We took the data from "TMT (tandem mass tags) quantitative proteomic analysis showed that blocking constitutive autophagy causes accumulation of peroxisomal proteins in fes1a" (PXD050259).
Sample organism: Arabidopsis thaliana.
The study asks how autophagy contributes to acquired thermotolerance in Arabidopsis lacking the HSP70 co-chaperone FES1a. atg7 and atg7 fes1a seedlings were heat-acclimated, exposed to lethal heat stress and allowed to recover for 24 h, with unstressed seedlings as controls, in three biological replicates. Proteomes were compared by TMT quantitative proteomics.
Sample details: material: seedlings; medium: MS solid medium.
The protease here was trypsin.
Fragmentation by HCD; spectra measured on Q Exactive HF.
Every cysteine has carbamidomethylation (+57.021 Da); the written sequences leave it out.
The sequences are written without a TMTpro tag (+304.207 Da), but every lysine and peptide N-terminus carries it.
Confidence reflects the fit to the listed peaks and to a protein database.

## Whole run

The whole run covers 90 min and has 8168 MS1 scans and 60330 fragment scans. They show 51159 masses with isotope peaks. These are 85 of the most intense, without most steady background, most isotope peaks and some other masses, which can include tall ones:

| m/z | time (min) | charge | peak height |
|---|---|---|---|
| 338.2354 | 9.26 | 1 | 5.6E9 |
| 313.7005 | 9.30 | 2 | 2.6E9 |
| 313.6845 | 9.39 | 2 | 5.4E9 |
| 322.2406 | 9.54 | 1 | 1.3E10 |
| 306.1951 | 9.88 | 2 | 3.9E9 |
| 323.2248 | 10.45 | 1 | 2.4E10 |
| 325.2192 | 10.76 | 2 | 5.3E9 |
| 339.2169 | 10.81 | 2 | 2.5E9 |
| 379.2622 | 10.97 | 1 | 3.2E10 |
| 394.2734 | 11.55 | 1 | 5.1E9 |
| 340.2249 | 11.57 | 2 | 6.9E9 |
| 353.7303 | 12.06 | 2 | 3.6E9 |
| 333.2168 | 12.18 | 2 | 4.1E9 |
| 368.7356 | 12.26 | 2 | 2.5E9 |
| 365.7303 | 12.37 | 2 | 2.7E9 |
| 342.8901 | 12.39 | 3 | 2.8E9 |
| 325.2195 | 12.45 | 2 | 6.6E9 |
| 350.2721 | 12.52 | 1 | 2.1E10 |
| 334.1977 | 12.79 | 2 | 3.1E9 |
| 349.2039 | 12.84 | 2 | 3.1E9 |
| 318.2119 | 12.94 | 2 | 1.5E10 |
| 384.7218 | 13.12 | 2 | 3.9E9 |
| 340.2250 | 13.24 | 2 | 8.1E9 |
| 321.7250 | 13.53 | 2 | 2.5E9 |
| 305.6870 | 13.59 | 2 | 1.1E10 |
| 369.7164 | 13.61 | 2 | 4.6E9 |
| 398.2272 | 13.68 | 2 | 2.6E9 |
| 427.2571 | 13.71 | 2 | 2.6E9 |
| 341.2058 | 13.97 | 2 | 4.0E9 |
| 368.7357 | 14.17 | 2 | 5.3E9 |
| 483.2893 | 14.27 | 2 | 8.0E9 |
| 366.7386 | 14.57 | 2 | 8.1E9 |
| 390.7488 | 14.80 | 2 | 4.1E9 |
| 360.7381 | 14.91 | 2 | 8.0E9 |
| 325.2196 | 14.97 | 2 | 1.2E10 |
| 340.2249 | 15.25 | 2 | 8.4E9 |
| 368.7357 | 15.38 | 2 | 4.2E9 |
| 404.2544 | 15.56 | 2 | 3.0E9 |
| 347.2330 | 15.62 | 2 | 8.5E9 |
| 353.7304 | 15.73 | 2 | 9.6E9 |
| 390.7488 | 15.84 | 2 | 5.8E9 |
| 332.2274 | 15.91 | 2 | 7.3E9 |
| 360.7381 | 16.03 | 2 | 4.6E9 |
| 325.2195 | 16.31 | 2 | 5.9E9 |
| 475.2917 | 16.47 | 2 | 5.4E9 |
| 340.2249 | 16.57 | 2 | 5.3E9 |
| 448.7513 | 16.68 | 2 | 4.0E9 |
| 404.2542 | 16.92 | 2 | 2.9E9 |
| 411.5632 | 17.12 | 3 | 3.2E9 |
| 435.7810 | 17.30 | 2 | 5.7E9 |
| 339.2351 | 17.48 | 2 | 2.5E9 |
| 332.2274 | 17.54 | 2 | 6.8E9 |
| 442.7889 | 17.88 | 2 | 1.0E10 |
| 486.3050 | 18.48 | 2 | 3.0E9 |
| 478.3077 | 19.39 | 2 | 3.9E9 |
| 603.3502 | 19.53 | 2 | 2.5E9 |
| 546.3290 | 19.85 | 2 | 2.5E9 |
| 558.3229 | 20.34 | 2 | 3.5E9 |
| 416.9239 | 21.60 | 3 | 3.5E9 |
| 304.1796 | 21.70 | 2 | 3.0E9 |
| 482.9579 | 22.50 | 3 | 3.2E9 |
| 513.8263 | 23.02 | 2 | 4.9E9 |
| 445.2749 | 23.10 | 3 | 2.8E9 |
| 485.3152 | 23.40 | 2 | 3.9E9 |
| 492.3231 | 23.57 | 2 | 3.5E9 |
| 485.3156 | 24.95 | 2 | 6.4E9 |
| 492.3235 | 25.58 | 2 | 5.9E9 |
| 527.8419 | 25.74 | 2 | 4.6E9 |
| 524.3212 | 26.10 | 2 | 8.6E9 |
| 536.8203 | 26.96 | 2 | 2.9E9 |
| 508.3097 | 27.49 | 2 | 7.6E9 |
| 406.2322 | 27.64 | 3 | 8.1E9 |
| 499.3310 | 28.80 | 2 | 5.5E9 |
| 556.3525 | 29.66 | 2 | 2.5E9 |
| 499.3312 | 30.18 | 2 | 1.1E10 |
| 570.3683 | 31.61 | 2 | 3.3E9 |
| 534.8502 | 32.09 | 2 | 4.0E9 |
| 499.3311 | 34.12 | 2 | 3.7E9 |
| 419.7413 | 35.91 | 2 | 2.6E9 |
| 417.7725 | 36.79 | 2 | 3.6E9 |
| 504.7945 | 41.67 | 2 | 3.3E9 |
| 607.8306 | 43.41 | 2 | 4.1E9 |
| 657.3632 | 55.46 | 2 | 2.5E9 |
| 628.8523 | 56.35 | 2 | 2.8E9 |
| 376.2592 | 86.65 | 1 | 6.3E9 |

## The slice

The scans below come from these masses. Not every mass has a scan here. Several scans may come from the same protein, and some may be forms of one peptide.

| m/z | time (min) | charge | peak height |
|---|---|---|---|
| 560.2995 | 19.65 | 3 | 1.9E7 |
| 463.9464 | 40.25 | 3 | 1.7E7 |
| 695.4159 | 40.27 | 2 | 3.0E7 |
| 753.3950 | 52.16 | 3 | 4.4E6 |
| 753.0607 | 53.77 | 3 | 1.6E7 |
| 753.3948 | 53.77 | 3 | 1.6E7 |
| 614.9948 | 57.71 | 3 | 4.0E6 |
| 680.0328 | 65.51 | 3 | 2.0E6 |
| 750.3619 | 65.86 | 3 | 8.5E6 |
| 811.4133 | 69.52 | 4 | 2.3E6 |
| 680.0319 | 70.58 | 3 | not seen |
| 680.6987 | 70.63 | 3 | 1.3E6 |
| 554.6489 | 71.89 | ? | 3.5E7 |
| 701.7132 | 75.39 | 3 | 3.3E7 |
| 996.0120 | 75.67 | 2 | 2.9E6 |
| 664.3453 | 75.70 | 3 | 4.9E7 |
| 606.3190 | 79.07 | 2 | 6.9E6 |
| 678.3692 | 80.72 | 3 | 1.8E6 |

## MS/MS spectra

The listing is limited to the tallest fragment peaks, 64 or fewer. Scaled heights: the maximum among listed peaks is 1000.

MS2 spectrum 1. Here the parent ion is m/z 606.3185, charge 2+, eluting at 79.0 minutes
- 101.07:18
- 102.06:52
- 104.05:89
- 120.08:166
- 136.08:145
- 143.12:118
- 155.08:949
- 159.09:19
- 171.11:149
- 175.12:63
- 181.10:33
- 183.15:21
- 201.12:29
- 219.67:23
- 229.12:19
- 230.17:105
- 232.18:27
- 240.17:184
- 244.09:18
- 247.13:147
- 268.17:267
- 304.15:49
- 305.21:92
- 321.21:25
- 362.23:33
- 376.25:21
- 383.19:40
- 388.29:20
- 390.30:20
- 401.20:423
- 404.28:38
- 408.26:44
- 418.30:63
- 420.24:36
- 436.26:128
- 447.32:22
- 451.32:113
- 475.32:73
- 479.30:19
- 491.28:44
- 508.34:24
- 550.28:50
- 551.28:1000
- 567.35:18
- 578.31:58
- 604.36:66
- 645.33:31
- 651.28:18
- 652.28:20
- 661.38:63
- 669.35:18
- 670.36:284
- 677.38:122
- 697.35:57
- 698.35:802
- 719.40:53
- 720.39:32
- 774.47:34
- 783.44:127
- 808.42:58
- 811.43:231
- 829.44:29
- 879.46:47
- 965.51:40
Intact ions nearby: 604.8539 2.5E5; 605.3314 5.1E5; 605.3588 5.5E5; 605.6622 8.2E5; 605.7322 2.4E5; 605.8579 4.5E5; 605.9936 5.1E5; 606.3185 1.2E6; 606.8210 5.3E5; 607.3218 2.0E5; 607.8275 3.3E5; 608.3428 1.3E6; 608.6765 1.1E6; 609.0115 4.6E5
Ranking:
1. MDFIPGID (very high)
Fragment annotation: 247.13 y2; 304.15 y3; 401.20 y4; 436.26 b1; 551.28 b2; 698.35 b3; 811.43 b4; 965.51 b6; 229.12 y2-H2O; 383.19 y4-H2O; 408.26 a1; 670.36 a3; 783.44 a4; 143.12 internal-GI-CO; 155.08 internal-PG; 171.11 internal-GI; 268.17 internal-IPG; 104.05 imm M; 120.08 imm F; 305.21 tag ion

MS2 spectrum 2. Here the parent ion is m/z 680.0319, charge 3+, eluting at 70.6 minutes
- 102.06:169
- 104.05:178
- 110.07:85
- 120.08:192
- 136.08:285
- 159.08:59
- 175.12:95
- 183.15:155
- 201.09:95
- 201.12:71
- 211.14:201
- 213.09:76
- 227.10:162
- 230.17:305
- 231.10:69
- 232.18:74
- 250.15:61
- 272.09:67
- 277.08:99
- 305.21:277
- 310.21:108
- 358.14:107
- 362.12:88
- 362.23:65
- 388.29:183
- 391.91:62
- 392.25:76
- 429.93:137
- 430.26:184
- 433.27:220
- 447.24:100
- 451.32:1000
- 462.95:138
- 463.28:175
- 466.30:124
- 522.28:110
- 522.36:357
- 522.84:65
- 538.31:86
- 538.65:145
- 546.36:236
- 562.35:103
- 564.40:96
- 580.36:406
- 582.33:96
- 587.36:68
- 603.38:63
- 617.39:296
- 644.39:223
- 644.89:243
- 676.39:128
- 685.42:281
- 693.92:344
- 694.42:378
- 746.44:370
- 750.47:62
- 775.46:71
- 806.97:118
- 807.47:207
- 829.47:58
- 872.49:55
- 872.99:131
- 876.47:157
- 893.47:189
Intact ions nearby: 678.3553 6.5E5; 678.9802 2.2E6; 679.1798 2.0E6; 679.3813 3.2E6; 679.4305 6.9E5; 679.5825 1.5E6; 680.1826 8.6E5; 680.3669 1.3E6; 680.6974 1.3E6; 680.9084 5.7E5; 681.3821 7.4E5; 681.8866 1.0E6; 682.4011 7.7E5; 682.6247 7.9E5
Ranking:
1. QLAEM[Oxidation]MTEVYAK (very high)
Fragment annotation: 451.32 y1; 522.36 y2; 685.42 y3; 433.27 b1; 546.36 b2; 617.39 b3; 746.44 b4; 893.47 b5; 829.47 b5-CH4SO; 102.06 imm E; 104.05 imm M; 136.08 imm Y; 305.21 tag ion

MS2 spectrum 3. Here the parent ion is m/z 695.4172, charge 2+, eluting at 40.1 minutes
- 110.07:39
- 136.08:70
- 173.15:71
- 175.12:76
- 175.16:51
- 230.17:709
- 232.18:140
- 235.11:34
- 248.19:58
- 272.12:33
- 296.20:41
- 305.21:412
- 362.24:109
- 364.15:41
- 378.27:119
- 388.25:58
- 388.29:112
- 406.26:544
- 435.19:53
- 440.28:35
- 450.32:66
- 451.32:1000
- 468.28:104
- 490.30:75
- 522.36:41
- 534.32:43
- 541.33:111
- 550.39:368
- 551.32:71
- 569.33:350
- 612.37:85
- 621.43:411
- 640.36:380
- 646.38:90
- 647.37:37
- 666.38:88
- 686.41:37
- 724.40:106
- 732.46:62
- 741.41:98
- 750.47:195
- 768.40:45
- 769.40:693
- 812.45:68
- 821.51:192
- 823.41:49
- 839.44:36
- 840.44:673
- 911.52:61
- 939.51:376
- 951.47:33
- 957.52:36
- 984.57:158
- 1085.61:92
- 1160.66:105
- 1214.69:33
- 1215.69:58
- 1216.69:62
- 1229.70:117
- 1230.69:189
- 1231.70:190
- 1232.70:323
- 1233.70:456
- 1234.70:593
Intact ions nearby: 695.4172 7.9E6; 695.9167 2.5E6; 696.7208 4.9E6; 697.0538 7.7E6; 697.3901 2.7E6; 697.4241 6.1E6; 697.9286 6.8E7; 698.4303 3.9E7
Ranking:
1. TYAEAVK (very high)
Fragment annotation: 451.32 y1; 550.39 y2; 621.43 y3; 750.47 y4; 821.51 y5; 984.57 y6; 406.26 b1; 569.33 b2; 640.36 b3; 769.40 b4; 840.44 b5; 939.51 b6; 732.46 y4-H2O; 551.32 b2-H2O; 378.27 a1; 541.33 a2; 612.37 a3; 741.41 a4; 812.45 a5; 911.52 a6; 686.41 precursor-H2O++; 235.11 internal-YA; 272.12 internal-AEA; 364.15 internal-YAE; 435.19 internal-YAEA; 136.08 imm Y; 305.21 tag ion

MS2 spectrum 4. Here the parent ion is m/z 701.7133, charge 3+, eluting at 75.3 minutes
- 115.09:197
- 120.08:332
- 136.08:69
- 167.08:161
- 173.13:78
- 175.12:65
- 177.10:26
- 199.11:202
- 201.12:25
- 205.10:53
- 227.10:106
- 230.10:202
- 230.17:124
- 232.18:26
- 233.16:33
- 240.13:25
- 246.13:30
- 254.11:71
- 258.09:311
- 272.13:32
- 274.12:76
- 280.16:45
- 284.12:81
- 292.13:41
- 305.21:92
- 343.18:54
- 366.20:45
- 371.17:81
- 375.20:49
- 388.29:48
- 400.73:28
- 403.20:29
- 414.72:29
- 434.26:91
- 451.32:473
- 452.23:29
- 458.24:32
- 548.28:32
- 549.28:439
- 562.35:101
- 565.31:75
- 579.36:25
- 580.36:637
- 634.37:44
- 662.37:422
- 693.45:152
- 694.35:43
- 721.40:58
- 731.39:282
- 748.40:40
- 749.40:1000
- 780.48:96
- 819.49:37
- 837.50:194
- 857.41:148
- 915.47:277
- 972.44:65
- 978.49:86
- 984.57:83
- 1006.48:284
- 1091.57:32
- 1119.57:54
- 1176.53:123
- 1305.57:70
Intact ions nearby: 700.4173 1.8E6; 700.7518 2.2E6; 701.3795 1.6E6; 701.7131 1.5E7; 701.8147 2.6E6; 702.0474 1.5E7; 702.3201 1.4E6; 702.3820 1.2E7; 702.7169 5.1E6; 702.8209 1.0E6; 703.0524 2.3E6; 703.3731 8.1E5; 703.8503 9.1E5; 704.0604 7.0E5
Ranking:
1. EDISPCIFGSIEK (very high)
Fragment annotation: 451.32 y1; 580.36 y2; 693.45 y3; 780.48 y4; 837.50 y5; 984.57 y6; 434.26 b1; 549.28 b2; 662.37 b3; 749.40 b4; 1006.48 b6; 1119.57 b7; 562.35 y2-H2O; 819.49 y5-H2O; 731.39 b4-H2O; 634.37 a3; 721.40 a4; 978.49 a6; 1091.57 a7; 173.13 internal-IS-CO; 177.10 internal-FG-CO; 201.12 internal-IS; 205.10 internal-FG; 230.10 internal-PC-CO; 258.09 internal-PC; 274.12 internal-FGS-H2O; 292.13 internal-FGS; 371.17 internal-PCI; 120.08 imm F; 305.21 tag ion

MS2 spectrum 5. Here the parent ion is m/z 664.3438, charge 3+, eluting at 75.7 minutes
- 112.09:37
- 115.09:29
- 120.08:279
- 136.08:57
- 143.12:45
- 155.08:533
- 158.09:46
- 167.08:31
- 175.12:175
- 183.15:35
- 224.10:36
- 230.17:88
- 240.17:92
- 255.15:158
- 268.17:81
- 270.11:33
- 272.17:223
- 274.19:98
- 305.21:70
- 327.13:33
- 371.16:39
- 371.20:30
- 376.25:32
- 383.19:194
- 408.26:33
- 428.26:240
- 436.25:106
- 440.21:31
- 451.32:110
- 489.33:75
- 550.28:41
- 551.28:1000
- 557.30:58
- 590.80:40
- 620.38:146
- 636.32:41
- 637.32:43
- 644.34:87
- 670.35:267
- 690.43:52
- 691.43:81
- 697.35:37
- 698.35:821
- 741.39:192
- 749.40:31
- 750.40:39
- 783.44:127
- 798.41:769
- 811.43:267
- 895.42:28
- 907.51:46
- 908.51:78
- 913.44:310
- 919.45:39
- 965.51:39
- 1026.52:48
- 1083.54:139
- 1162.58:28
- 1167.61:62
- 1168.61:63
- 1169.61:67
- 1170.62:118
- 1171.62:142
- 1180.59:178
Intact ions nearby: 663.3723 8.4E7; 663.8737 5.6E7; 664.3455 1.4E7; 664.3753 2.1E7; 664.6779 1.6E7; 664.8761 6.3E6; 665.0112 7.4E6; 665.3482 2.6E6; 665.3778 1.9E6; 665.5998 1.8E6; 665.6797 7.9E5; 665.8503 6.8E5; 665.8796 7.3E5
Relative to scan 1, the neutral mass is about 779.39 Da heavier. Shared peaks include that scan's b1, b2, b3, b4 and b6. Moved by the same mass: that scan's y2 to 1026.52 (y10 here), y3 to 1083.54 (y11 here), y4 to 1180.59 (y12 here).
Ranking:
1. MDFIPGIDGPSEGVPR (very high)
Fragment annotation: 175.12 y1; 272.17 y2; 428.26 y4; 557.30 y5; 644.34 y6; 741.39 y7; 371.20 y7++; 798.41 y8; 913.44 y9; 1026.52 y10; 1083.54 y11; 1180.59 y12; 590.80 y12++; 436.25 b1; 551.28 b2; 698.35 b3; 811.43 b4; 965.51 b6; 158.09 y1-NH3; 255.15 y2-NH3; 895.42 y9-H2O; 1162.58 y12-H2O; 408.26 a1; 670.35 a3; 783.44 a4; 155.08 internal-PG; 268.17 internal-IPG; 270.11 internal-DGP; 371.16 internal-GPSE; 383.19 internal-PGID; 440.21 internal-PGIDG; 112.09 imm R-NH3; 120.08 imm F; 305.21 tag ion

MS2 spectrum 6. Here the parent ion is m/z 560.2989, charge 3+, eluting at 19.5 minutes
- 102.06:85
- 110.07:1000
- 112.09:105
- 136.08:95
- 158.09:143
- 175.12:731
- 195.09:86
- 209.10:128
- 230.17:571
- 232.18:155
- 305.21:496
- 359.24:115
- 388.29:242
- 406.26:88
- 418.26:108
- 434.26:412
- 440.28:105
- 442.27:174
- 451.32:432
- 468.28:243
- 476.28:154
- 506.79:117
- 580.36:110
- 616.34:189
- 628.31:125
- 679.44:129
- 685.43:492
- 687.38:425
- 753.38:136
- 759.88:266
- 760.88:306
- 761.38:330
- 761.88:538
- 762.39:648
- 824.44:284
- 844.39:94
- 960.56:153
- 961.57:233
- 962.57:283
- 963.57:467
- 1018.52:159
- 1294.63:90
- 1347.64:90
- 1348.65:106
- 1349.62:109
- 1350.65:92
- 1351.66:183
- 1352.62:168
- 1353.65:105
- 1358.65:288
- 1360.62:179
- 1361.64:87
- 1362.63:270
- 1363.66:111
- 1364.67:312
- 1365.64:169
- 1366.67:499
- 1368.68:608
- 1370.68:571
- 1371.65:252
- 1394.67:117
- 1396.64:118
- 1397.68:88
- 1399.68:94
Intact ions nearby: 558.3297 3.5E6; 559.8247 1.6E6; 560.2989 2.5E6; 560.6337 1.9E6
Ranking:
1. YCSENNKR (high)
Fragment annotation: 175.12 y1; 418.26 y4++; 468.28 b1; 628.31 b2; 844.39 b4; 158.09 y1-NH3; 440.28 a1; 102.06 imm E; 112.09 imm R-NH3; 136.08 imm Y; 305.21 tag ion

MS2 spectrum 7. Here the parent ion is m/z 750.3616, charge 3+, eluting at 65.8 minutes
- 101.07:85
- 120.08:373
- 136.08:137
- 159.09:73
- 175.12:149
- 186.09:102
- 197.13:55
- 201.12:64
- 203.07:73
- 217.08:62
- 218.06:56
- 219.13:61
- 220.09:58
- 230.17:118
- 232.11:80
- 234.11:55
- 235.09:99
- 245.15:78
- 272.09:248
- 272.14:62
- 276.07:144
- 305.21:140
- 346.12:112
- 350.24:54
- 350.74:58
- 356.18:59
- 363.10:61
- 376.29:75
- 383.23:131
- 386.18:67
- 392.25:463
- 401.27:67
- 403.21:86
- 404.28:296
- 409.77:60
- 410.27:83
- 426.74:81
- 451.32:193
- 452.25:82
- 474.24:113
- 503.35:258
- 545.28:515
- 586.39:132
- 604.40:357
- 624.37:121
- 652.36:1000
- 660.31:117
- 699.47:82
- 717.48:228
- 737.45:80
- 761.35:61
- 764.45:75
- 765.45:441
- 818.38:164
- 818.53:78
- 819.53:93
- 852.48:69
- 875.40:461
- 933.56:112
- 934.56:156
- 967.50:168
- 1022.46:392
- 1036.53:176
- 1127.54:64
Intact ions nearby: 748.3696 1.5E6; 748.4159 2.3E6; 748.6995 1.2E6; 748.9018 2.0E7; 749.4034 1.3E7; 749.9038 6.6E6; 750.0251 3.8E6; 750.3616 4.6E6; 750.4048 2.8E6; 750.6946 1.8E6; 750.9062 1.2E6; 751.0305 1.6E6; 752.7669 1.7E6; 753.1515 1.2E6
Ranking:
1. SPYLSDCVFGGTDAANNR with an M+1 precursor (very high)
Fragment annotation: 175.12 y1; 403.21 y3; 474.24 y4; 545.28 y5; 660.31 y6; 761.35 y7; 818.38 y8; 875.40 y9; 1022.46 y10; 392.25 b1; 652.36 b3; 765.45 b4; 852.48 b5; 967.50 b6; 1127.54 b7; 272.14 y2-NH3; 386.18 y3-NH3; 624.37 a3; 737.45 a4; 186.09 internal-AN; 201.12 internal-LS; 203.07 internal-SD; 217.08 internal-TD; 276.07 internal-DC; 363.10 internal-SDC; 120.08 imm F; 136.08 imm Y; 305.21 tag ion

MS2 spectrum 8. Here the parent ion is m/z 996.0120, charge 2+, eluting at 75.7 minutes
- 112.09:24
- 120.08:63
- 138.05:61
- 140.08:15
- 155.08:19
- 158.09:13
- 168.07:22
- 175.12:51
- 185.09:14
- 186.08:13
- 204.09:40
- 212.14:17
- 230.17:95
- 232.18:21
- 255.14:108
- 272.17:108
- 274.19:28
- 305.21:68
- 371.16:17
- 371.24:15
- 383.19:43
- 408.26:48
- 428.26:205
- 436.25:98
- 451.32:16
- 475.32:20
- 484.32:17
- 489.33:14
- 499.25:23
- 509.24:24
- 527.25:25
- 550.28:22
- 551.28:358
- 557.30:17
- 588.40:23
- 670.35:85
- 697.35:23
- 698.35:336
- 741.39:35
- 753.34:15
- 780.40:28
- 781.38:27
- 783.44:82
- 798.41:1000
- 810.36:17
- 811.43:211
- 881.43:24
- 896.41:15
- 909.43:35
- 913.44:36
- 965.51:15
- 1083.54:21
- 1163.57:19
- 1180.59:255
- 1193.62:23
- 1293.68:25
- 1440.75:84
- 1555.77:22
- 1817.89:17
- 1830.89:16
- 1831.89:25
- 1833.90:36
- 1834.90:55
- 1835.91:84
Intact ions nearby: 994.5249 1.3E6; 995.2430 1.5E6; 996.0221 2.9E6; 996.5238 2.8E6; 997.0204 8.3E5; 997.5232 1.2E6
The same neutral mass as scan 5, at another charge and at about the same time. Shared peaks include scan 5's y2, y4, y5, y7, y8, y9, y11 and y12.
Ranking:
1. MDFIPGIDGPSEGVPR (very high)
Fragment annotation: 175.12 y1; 272.17 y2; 371.24 y3; 428.26 y4; 557.30 y5; 741.39 y7; 798.41 y8; 913.44 y9; 1083.54 y11; 1180.59 y12; 1293.68 y13; 1440.75 y14; 1555.77 y15; 436.25 b1; 551.28 b2; 698.35 b3; 811.43 b4; 965.51 b6; 1193.62 b8; 158.09 y1-NH3; 255.14 y2-NH3; 780.40 y8-H2O; 781.38 y8-NH3; 896.41 y9-NH3; 1163.57 y12-NH3; 408.26 a1; 670.35 a3; 783.44 a4; 155.08 internal-PG; 185.09 internal-PS; 371.16 internal-GPSE; 383.19 internal-PGID; 112.09 imm R-NH3; 120.08 imm F; 305.21 tag ion

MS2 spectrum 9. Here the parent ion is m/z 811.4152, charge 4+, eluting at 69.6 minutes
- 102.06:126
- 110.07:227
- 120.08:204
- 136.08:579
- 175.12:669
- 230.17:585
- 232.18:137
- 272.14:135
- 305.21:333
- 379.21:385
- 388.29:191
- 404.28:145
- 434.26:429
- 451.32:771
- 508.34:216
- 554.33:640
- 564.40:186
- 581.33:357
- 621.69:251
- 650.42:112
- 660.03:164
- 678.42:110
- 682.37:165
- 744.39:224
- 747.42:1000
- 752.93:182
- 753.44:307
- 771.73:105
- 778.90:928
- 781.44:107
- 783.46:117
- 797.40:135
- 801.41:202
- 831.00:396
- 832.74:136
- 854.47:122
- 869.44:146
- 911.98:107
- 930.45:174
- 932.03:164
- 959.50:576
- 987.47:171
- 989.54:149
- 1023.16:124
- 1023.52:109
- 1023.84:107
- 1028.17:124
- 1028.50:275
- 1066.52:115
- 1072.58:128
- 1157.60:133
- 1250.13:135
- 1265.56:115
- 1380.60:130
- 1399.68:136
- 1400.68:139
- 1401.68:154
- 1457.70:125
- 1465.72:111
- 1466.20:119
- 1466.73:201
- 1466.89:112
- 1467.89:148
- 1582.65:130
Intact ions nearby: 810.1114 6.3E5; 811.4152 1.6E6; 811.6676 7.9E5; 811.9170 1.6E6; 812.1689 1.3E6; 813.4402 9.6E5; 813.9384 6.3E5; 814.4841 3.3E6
Ranking:
1. EFYGEGYDDSDKRIPDMTIINR (very high)
Fragment annotation: 175.12 y1; 747.42 y6; 959.50 y8; 1072.58 y9; 831.00 y11++; 554.33 y11+++; 932.03 y13++; 621.69 y13+++; 989.54 y14++; 660.03 y14+++; 771.73 y17+++; 1250.13 y19++; 434.26 b1; 581.33 b2; 744.39 b3; 801.41 b4; 930.45 b5; 987.47 b6; 1265.56 b8; 1380.60 b9; 1582.65 b11; 832.74 b16+++; 1023.52 b21+++; 272.14 y2-NH3; 102.06 imm E; 120.08 imm F; 136.08 imm Y; 305.21 tag ion

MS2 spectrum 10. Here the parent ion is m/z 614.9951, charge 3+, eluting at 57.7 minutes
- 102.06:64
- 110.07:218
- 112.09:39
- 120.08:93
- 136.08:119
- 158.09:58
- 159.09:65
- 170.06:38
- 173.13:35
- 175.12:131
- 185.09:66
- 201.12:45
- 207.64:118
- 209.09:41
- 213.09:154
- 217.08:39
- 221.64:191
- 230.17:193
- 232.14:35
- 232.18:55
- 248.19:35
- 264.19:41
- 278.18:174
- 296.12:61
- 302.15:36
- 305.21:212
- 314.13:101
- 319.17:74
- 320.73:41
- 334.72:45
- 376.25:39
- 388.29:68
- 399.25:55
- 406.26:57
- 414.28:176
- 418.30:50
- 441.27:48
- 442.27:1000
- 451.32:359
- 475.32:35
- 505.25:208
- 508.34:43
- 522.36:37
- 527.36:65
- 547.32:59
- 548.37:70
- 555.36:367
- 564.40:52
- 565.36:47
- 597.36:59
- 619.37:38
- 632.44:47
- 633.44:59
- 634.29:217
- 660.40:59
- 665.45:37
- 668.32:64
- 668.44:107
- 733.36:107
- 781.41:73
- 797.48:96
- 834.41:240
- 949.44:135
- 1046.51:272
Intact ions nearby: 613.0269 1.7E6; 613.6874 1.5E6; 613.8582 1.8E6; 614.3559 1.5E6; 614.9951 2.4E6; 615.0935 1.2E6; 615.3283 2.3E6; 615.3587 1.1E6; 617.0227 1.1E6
Ranking:
1. HLLEPDTVEWSGR (very high)
Fragment annotation: 175.12 y1; 232.14 y2; 319.17 y3; 505.25 y4; 634.29 y5; 733.36 y6; 834.41 y7; 949.44 y8; 442.27 b1; 221.64 b1++; 555.36 b2; 278.18 b2++; 668.44 b3; 334.72 b3++; 797.48 b4; 399.25 b4++; 158.09 y1-NH3; 302.15 y3-NH3; 414.28 a1; 527.36 a2; 173.13 internal-TV-CO; 185.09 internal-PD-CO; 201.12 internal-TV; 213.09 internal-PD; 217.08 internal-DT; 296.12 internal-PDT-H2O; 314.13 internal-PDT; 102.06 imm E; 110.07 imm H; 112.09 imm R-NH3; 159.09 imm W; 305.21 tag ion

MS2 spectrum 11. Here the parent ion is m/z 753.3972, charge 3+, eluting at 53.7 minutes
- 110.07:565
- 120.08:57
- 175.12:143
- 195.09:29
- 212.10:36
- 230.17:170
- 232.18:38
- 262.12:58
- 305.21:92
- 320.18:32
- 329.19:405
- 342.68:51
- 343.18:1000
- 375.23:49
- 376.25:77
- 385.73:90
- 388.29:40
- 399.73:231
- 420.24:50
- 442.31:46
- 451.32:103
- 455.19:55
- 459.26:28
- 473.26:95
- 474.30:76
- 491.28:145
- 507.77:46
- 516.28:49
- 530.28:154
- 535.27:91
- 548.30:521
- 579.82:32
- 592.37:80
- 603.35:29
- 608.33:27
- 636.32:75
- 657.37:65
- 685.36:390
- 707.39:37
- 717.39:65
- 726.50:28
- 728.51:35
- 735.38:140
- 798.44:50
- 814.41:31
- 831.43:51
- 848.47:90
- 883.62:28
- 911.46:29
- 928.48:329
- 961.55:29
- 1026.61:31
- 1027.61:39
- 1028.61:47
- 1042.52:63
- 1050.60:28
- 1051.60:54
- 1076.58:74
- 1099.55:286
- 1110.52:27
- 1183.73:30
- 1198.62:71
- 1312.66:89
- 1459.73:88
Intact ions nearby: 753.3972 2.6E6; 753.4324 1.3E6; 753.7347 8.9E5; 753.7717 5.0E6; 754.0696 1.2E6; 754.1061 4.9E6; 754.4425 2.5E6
Ranking:
1. AN[Deamidated]GHIFNVGNPNNEVTVR with an M+1 precursor (high)
Fragment annotation: 175.12 y1; 375.23 y3; 474.30 y4; 603.35 y5; 717.39 y6; 831.43 y7; 928.48 y8; 1042.52 y9; 1099.55 y10; 1198.62 y11; 1312.66 y12; 1459.73 y13; 376.25 b1; 491.28 b2; 548.30 b3; 685.36 b4; 343.18 b4++; 798.44 b5; 399.73 b5++; 473.26 b6++; 530.28 b7++; 579.82 b8++; 608.33 b9++; 814.41 y7-NH3; 911.46 y8-NH3; 657.37 a4; 195.09 internal-GH; 212.10 internal-NP; 262.12 internal-FN; 455.19 internal-PNNE; 110.07 imm H; 120.08 imm F; 305.21 tag ion

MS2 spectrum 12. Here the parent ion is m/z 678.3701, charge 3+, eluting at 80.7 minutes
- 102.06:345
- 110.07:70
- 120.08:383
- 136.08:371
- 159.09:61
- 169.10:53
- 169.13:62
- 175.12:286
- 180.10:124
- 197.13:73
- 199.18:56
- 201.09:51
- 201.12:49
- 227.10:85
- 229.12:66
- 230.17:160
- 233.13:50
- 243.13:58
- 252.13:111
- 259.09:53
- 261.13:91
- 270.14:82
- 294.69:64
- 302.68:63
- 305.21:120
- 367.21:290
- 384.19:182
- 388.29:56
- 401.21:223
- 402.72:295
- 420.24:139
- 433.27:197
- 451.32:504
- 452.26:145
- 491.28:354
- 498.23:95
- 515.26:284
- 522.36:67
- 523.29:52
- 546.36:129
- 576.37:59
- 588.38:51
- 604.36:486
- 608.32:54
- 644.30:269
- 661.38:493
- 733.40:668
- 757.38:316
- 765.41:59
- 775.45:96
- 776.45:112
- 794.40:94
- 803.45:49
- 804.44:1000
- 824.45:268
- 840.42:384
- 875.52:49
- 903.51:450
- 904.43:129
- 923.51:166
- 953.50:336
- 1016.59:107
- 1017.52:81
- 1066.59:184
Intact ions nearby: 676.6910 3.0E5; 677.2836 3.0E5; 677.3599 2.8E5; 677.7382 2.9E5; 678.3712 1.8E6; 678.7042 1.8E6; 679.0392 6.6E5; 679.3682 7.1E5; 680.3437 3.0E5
Ranking:
1. DAIEAVLLM[Oxidation]IENPER (very high)
Fragment annotation: 175.12 y1; 401.21 y3; 515.26 y4; 644.30 y5; 757.38 y6; 904.43 y7; 420.24 b1; 491.28 b2; 604.36 b3; 733.40 b4; 804.44 b5; 903.51 b6; 1016.59 b7; 384.19 y3-NH3; 498.23 y4-NH3; 840.42 y7-CH4SO; 953.50 y8-CH4SO; 1066.59 y9-CH4SO; 576.37 a3; 776.45 a5; 201.09 internal-EA; 227.10 internal-PE; 233.13 internal-LM[Oxidation]-CO; 243.13 internal-IE; 261.13 internal-LM[Oxidation]; 102.06 imm E; 305.21 tag ion

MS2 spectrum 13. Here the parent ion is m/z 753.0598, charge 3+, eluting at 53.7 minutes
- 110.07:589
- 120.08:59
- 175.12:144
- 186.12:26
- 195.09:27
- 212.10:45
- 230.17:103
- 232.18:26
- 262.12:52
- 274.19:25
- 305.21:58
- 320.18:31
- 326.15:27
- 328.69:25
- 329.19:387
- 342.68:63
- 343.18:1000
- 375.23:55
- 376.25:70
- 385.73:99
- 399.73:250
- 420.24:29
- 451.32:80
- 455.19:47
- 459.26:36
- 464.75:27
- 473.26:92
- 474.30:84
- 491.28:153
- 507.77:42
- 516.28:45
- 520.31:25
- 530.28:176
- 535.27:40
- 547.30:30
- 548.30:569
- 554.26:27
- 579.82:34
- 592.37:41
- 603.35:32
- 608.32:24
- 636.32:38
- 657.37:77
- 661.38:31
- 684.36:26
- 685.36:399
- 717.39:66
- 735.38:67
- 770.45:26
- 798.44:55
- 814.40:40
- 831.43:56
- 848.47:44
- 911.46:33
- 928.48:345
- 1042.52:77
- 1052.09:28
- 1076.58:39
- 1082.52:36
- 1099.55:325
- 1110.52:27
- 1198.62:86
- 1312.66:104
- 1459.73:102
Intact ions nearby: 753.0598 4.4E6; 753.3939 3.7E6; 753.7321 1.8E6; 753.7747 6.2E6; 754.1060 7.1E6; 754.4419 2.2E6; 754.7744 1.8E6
Ranking:
1. AN[Deamidated]GHIFNVGNPNNEVTVR (very high)
Fragment annotation: 175.12 y1; 274.19 y2; 375.23 y3; 474.30 y4; 603.35 y5; 717.39 y6; 831.43 y7; 928.48 y8; 464.75 y8++; 1042.52 y9; 1099.55 y10; 1198.62 y11; 1312.66 y12; 1459.73 y13; 376.25 b1; 491.28 b2; 548.30 b3; 685.36 b4; 343.18 b4++; 798.44 b5; 399.73 b5++; 473.26 b6++; 530.28 b7++; 579.82 b8++; 608.32 b9++; 814.40 y7-NH3; 911.46 y8-NH3; 1082.52 y10-NH3; 520.31 a3; 657.37 a4; 770.45 a5; 195.09 internal-GH; 212.10 internal-NP; 262.12 internal-FN; 326.15 internal-NPN; 455.19 internal-PNNE; 554.26 internal-PNNEV; 110.07 imm H; 120.08 imm F; 305.21 tag ion

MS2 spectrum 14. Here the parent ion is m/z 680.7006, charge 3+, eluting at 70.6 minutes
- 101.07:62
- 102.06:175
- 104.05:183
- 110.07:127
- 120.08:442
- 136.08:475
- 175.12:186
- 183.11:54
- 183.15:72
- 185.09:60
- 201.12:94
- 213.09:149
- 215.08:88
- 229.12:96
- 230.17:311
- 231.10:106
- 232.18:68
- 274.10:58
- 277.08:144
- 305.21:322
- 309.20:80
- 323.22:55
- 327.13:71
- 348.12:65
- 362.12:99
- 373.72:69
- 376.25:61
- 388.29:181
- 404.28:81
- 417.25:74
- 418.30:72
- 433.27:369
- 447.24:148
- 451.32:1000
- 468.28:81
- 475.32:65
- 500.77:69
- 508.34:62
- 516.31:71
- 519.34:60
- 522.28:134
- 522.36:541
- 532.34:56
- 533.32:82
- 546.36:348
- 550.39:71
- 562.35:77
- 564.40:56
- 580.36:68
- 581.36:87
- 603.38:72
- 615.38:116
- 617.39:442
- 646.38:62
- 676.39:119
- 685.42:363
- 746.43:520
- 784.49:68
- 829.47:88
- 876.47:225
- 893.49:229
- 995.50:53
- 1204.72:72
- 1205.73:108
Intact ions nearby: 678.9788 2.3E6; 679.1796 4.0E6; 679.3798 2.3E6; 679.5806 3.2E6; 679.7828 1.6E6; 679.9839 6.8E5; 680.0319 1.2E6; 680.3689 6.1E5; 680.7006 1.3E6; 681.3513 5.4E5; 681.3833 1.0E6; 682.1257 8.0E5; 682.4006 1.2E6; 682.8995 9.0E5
Ranking:
1. QLAEM[Oxidation]MTEVYAK with an M+2 precursor (very high)
Fragment annotation: 451.32 y1; 522.36 y2; 685.42 y3; 784.49 y4; 433.27 b1; 546.36 b2; 617.39 b3; 746.43 b4; 829.47 b5-CH4SO; 201.12 internal-EV-CO; 213.09 internal-TE-H2O; 229.12 internal-EV; 231.10 internal-TE; 277.08 internal-EM[Oxidation]; 348.12 internal-AEM[Oxidation]; 101.07 imm Q; 102.06 imm E; 104.05 imm M; 136.08 imm Y; 305.21 tag ion

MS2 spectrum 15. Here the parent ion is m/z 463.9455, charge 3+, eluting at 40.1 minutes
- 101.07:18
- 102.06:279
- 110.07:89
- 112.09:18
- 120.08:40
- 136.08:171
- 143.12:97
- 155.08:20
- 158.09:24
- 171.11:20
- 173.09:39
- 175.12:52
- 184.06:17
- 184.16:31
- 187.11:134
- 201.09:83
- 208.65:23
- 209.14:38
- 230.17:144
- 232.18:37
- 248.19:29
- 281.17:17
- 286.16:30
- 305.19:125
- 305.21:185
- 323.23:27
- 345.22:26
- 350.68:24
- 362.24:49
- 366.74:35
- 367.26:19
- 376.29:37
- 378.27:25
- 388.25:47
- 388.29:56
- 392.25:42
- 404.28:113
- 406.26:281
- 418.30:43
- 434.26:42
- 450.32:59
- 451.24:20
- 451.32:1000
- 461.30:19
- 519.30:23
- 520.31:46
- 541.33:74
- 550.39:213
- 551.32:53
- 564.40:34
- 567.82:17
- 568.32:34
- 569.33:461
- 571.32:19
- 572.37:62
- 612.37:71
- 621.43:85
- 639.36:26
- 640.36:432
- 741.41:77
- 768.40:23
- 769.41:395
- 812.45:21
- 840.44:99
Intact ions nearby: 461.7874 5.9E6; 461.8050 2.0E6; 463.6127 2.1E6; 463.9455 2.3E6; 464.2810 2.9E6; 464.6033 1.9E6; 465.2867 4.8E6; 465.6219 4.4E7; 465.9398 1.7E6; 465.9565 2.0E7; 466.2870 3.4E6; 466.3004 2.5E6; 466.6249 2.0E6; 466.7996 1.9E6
The same neutral mass as scan 3, in a different charge state and at about the same time. Recurring here: scan 3's b1, b2, b3, b4, b5, y1, y2 and y3.
Ranking:
1. TYAEAVK (very high)
Fragment annotation: 451.32 y1; 550.39 y2; 621.43 y3; 406.26 b1; 569.33 b2; 640.36 b3; 769.41 b4; 840.44 b5; 551.32 b2-H2O; 378.27 a1; 541.33 a2; 612.37 a3; 741.41 a4; 812.45 a5; 143.12 internal-AV-CO; 171.11 internal-AV; 173.09 internal-AE-CO; 201.09 internal-AE; 102.06 imm E; 136.08 imm Y; 305.21 tag ion

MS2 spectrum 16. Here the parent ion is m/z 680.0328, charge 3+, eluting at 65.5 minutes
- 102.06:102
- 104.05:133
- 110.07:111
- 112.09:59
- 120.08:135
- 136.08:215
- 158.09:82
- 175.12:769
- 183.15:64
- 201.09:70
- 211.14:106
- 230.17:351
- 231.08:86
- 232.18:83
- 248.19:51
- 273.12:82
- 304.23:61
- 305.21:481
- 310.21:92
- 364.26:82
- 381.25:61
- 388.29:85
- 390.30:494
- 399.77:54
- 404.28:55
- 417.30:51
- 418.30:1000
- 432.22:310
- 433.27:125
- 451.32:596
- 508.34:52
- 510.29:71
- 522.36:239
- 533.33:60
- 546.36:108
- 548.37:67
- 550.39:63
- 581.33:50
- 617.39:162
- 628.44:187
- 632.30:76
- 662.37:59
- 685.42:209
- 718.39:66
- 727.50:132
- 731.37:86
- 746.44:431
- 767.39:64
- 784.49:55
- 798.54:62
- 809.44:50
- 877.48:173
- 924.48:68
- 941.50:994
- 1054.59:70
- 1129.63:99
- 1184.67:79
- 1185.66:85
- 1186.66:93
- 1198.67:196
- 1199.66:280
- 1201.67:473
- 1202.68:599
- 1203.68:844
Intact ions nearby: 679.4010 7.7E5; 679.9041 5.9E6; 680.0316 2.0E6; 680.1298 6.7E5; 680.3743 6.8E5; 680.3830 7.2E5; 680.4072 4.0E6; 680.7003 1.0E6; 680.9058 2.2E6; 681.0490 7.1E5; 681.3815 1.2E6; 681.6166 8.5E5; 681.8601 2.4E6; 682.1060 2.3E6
The same precursor as scan 2, but 5 min earlier. A modification may sit on another residue here, which would move the fragments between the two sites. The peaks in common include scan 2's b1, b2, b3, b4, y1, y2 and y3.
Ranking:
1. QLAEMM[Oxidation]TEVYAK (very high)
Fragment annotation: 451.32 y1; 522.36 y2; 685.42 y3; 784.49 y4; 433.27 b1; 546.36 b2; 617.39 b3; 746.44 b4; 877.48 b5; 102.06 imm E; 104.05 imm M; 136.08 imm Y; 305.21 tag ion
Likely interfering peptide: LPLVAEAADR, charge 2, m/z 679.90; its peaks: 175.12 y1; 432.22 y4; 628.44 b3; 632.30 y6; 727.50 b4; 731.37 y7; 798.54 b5; 941.50 y9

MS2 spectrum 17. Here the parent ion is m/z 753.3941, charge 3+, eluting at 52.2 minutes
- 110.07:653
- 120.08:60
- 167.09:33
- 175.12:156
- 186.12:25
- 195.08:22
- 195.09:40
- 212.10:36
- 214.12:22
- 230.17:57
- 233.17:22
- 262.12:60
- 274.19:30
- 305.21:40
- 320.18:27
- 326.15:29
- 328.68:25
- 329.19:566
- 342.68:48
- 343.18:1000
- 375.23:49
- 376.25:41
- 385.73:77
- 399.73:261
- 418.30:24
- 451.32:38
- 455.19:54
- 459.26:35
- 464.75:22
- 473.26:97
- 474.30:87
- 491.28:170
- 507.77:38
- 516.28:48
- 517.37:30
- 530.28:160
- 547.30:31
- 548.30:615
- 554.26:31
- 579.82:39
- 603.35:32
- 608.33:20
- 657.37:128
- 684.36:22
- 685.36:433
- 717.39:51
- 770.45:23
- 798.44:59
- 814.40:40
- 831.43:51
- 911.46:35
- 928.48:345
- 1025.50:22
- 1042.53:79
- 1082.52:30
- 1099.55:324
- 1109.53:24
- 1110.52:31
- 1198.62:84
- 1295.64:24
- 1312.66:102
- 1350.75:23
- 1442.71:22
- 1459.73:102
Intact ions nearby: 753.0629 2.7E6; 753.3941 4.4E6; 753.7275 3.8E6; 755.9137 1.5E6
Ranking:
1. AN[Deamidated]GHIFNVGNPNNEVTVR with an M+1 precursor (high)
Fragment annotation: 175.12 y1; 274.19 y2; 375.23 y3; 474.30 y4; 603.35 y5; 717.39 y6; 831.43 y7; 928.48 y8; 464.75 y8++; 1042.53 y9; 1099.55 y10; 1198.62 y11; 1312.66 y12; 1459.73 y13; 376.25 b1; 491.28 b2; 548.30 b3; 685.36 b4; 343.18 b4++; 798.44 b5; 399.73 b5++; 473.26 b6++; 530.28 b7++; 579.82 b8++; 608.33 b9++; 814.40 y7-NH3; 911.46 y8-NH3; 1025.50 y9-NH3; 1082.52 y10-NH3; 1295.64 y12-NH3; 1442.71 y13-NH3; 657.37 a4; 770.45 a5; 167.09 internal-GH-CO; 186.12 internal-NV-CO; 195.09 internal-GH; 212.10 internal-NP; 214.12 internal-NV; 262.12 internal-FN; 326.15 internal-NPN; 455.19 internal-PNNE; 554.26 internal-PNNEV; 110.07 imm H; 120.08 imm F; 305.21 tag ion

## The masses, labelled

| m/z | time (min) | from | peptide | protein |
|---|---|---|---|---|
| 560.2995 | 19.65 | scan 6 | YCSENNKR | AXS1 (or a close relative) |
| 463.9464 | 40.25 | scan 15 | TYAEAVK | AXS1 |
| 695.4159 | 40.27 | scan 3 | TYAEAVK | AXS1 |
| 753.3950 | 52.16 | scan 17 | AN[Deamidated]GHIFNVGNPNNEVTVR with an M+1 precursor | AXS1 (or a close relative) |
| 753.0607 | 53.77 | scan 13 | AN[Deamidated]GHIFNVGNPNNEVTVR | AXS1 (or a close relative) |
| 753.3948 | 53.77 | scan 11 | AN[Deamidated]GHIFNVGNPNNEVTVR with an M+1 precursor | AXS1 (or a close relative) |
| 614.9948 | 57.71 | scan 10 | HLLEPDTVEWSGR | AXS1 |
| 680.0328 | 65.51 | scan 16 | QLAEMM[Oxidation]TEVYAK | AXS1 (or a close relative) |
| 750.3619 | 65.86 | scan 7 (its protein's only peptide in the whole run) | SPYLSDCVFGGTDAANNR with an M+1 precursor | AD domain-containing protein (A0A178WHV7) (rests on one peptide) |
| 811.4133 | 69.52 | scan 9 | EFYGEGYDDSDKRIPDMTIINR | AXS1 (or a close relative) |
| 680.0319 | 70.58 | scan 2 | QLAEM[Oxidation]MTEVYAK | AXS1 (or a close relative) |
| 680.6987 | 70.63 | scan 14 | QLAEM[Oxidation]MTEVYAK with an M+2 precursor | AXS1 (or a close relative) |
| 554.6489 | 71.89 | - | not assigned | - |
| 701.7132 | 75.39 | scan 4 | EDISPCIFGSIEK | AXS1 (or a close relative) |
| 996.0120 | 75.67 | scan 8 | MDFIPGIDGPSEGVPR | AXS1 (or a close relative) |
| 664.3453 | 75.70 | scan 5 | MDFIPGIDGPSEGVPR | AXS1 (or a close relative) |
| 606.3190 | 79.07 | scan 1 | MDFIPGID | AXS1 (or a close relative) |
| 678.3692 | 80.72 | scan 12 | DAIEAVLLM[Oxidation]IENPER | AXS1 (or a close relative) |

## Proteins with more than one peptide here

- Scans 1, 2, 3, 4, 5, 6, 8, 9, 10, 11, 12, 13, 14, 15, 16 and 17: 10 peptides of UDP-D-apiose/UDP-D-xylose synthase 1 (AXS1, Q9ZUY6). These scans cover residues 57-69, 126-133, 168-180, 220-235, 267-311, 329-350 and 374-380 of its 389 residues. 8 of the peptides could also come from a close relative.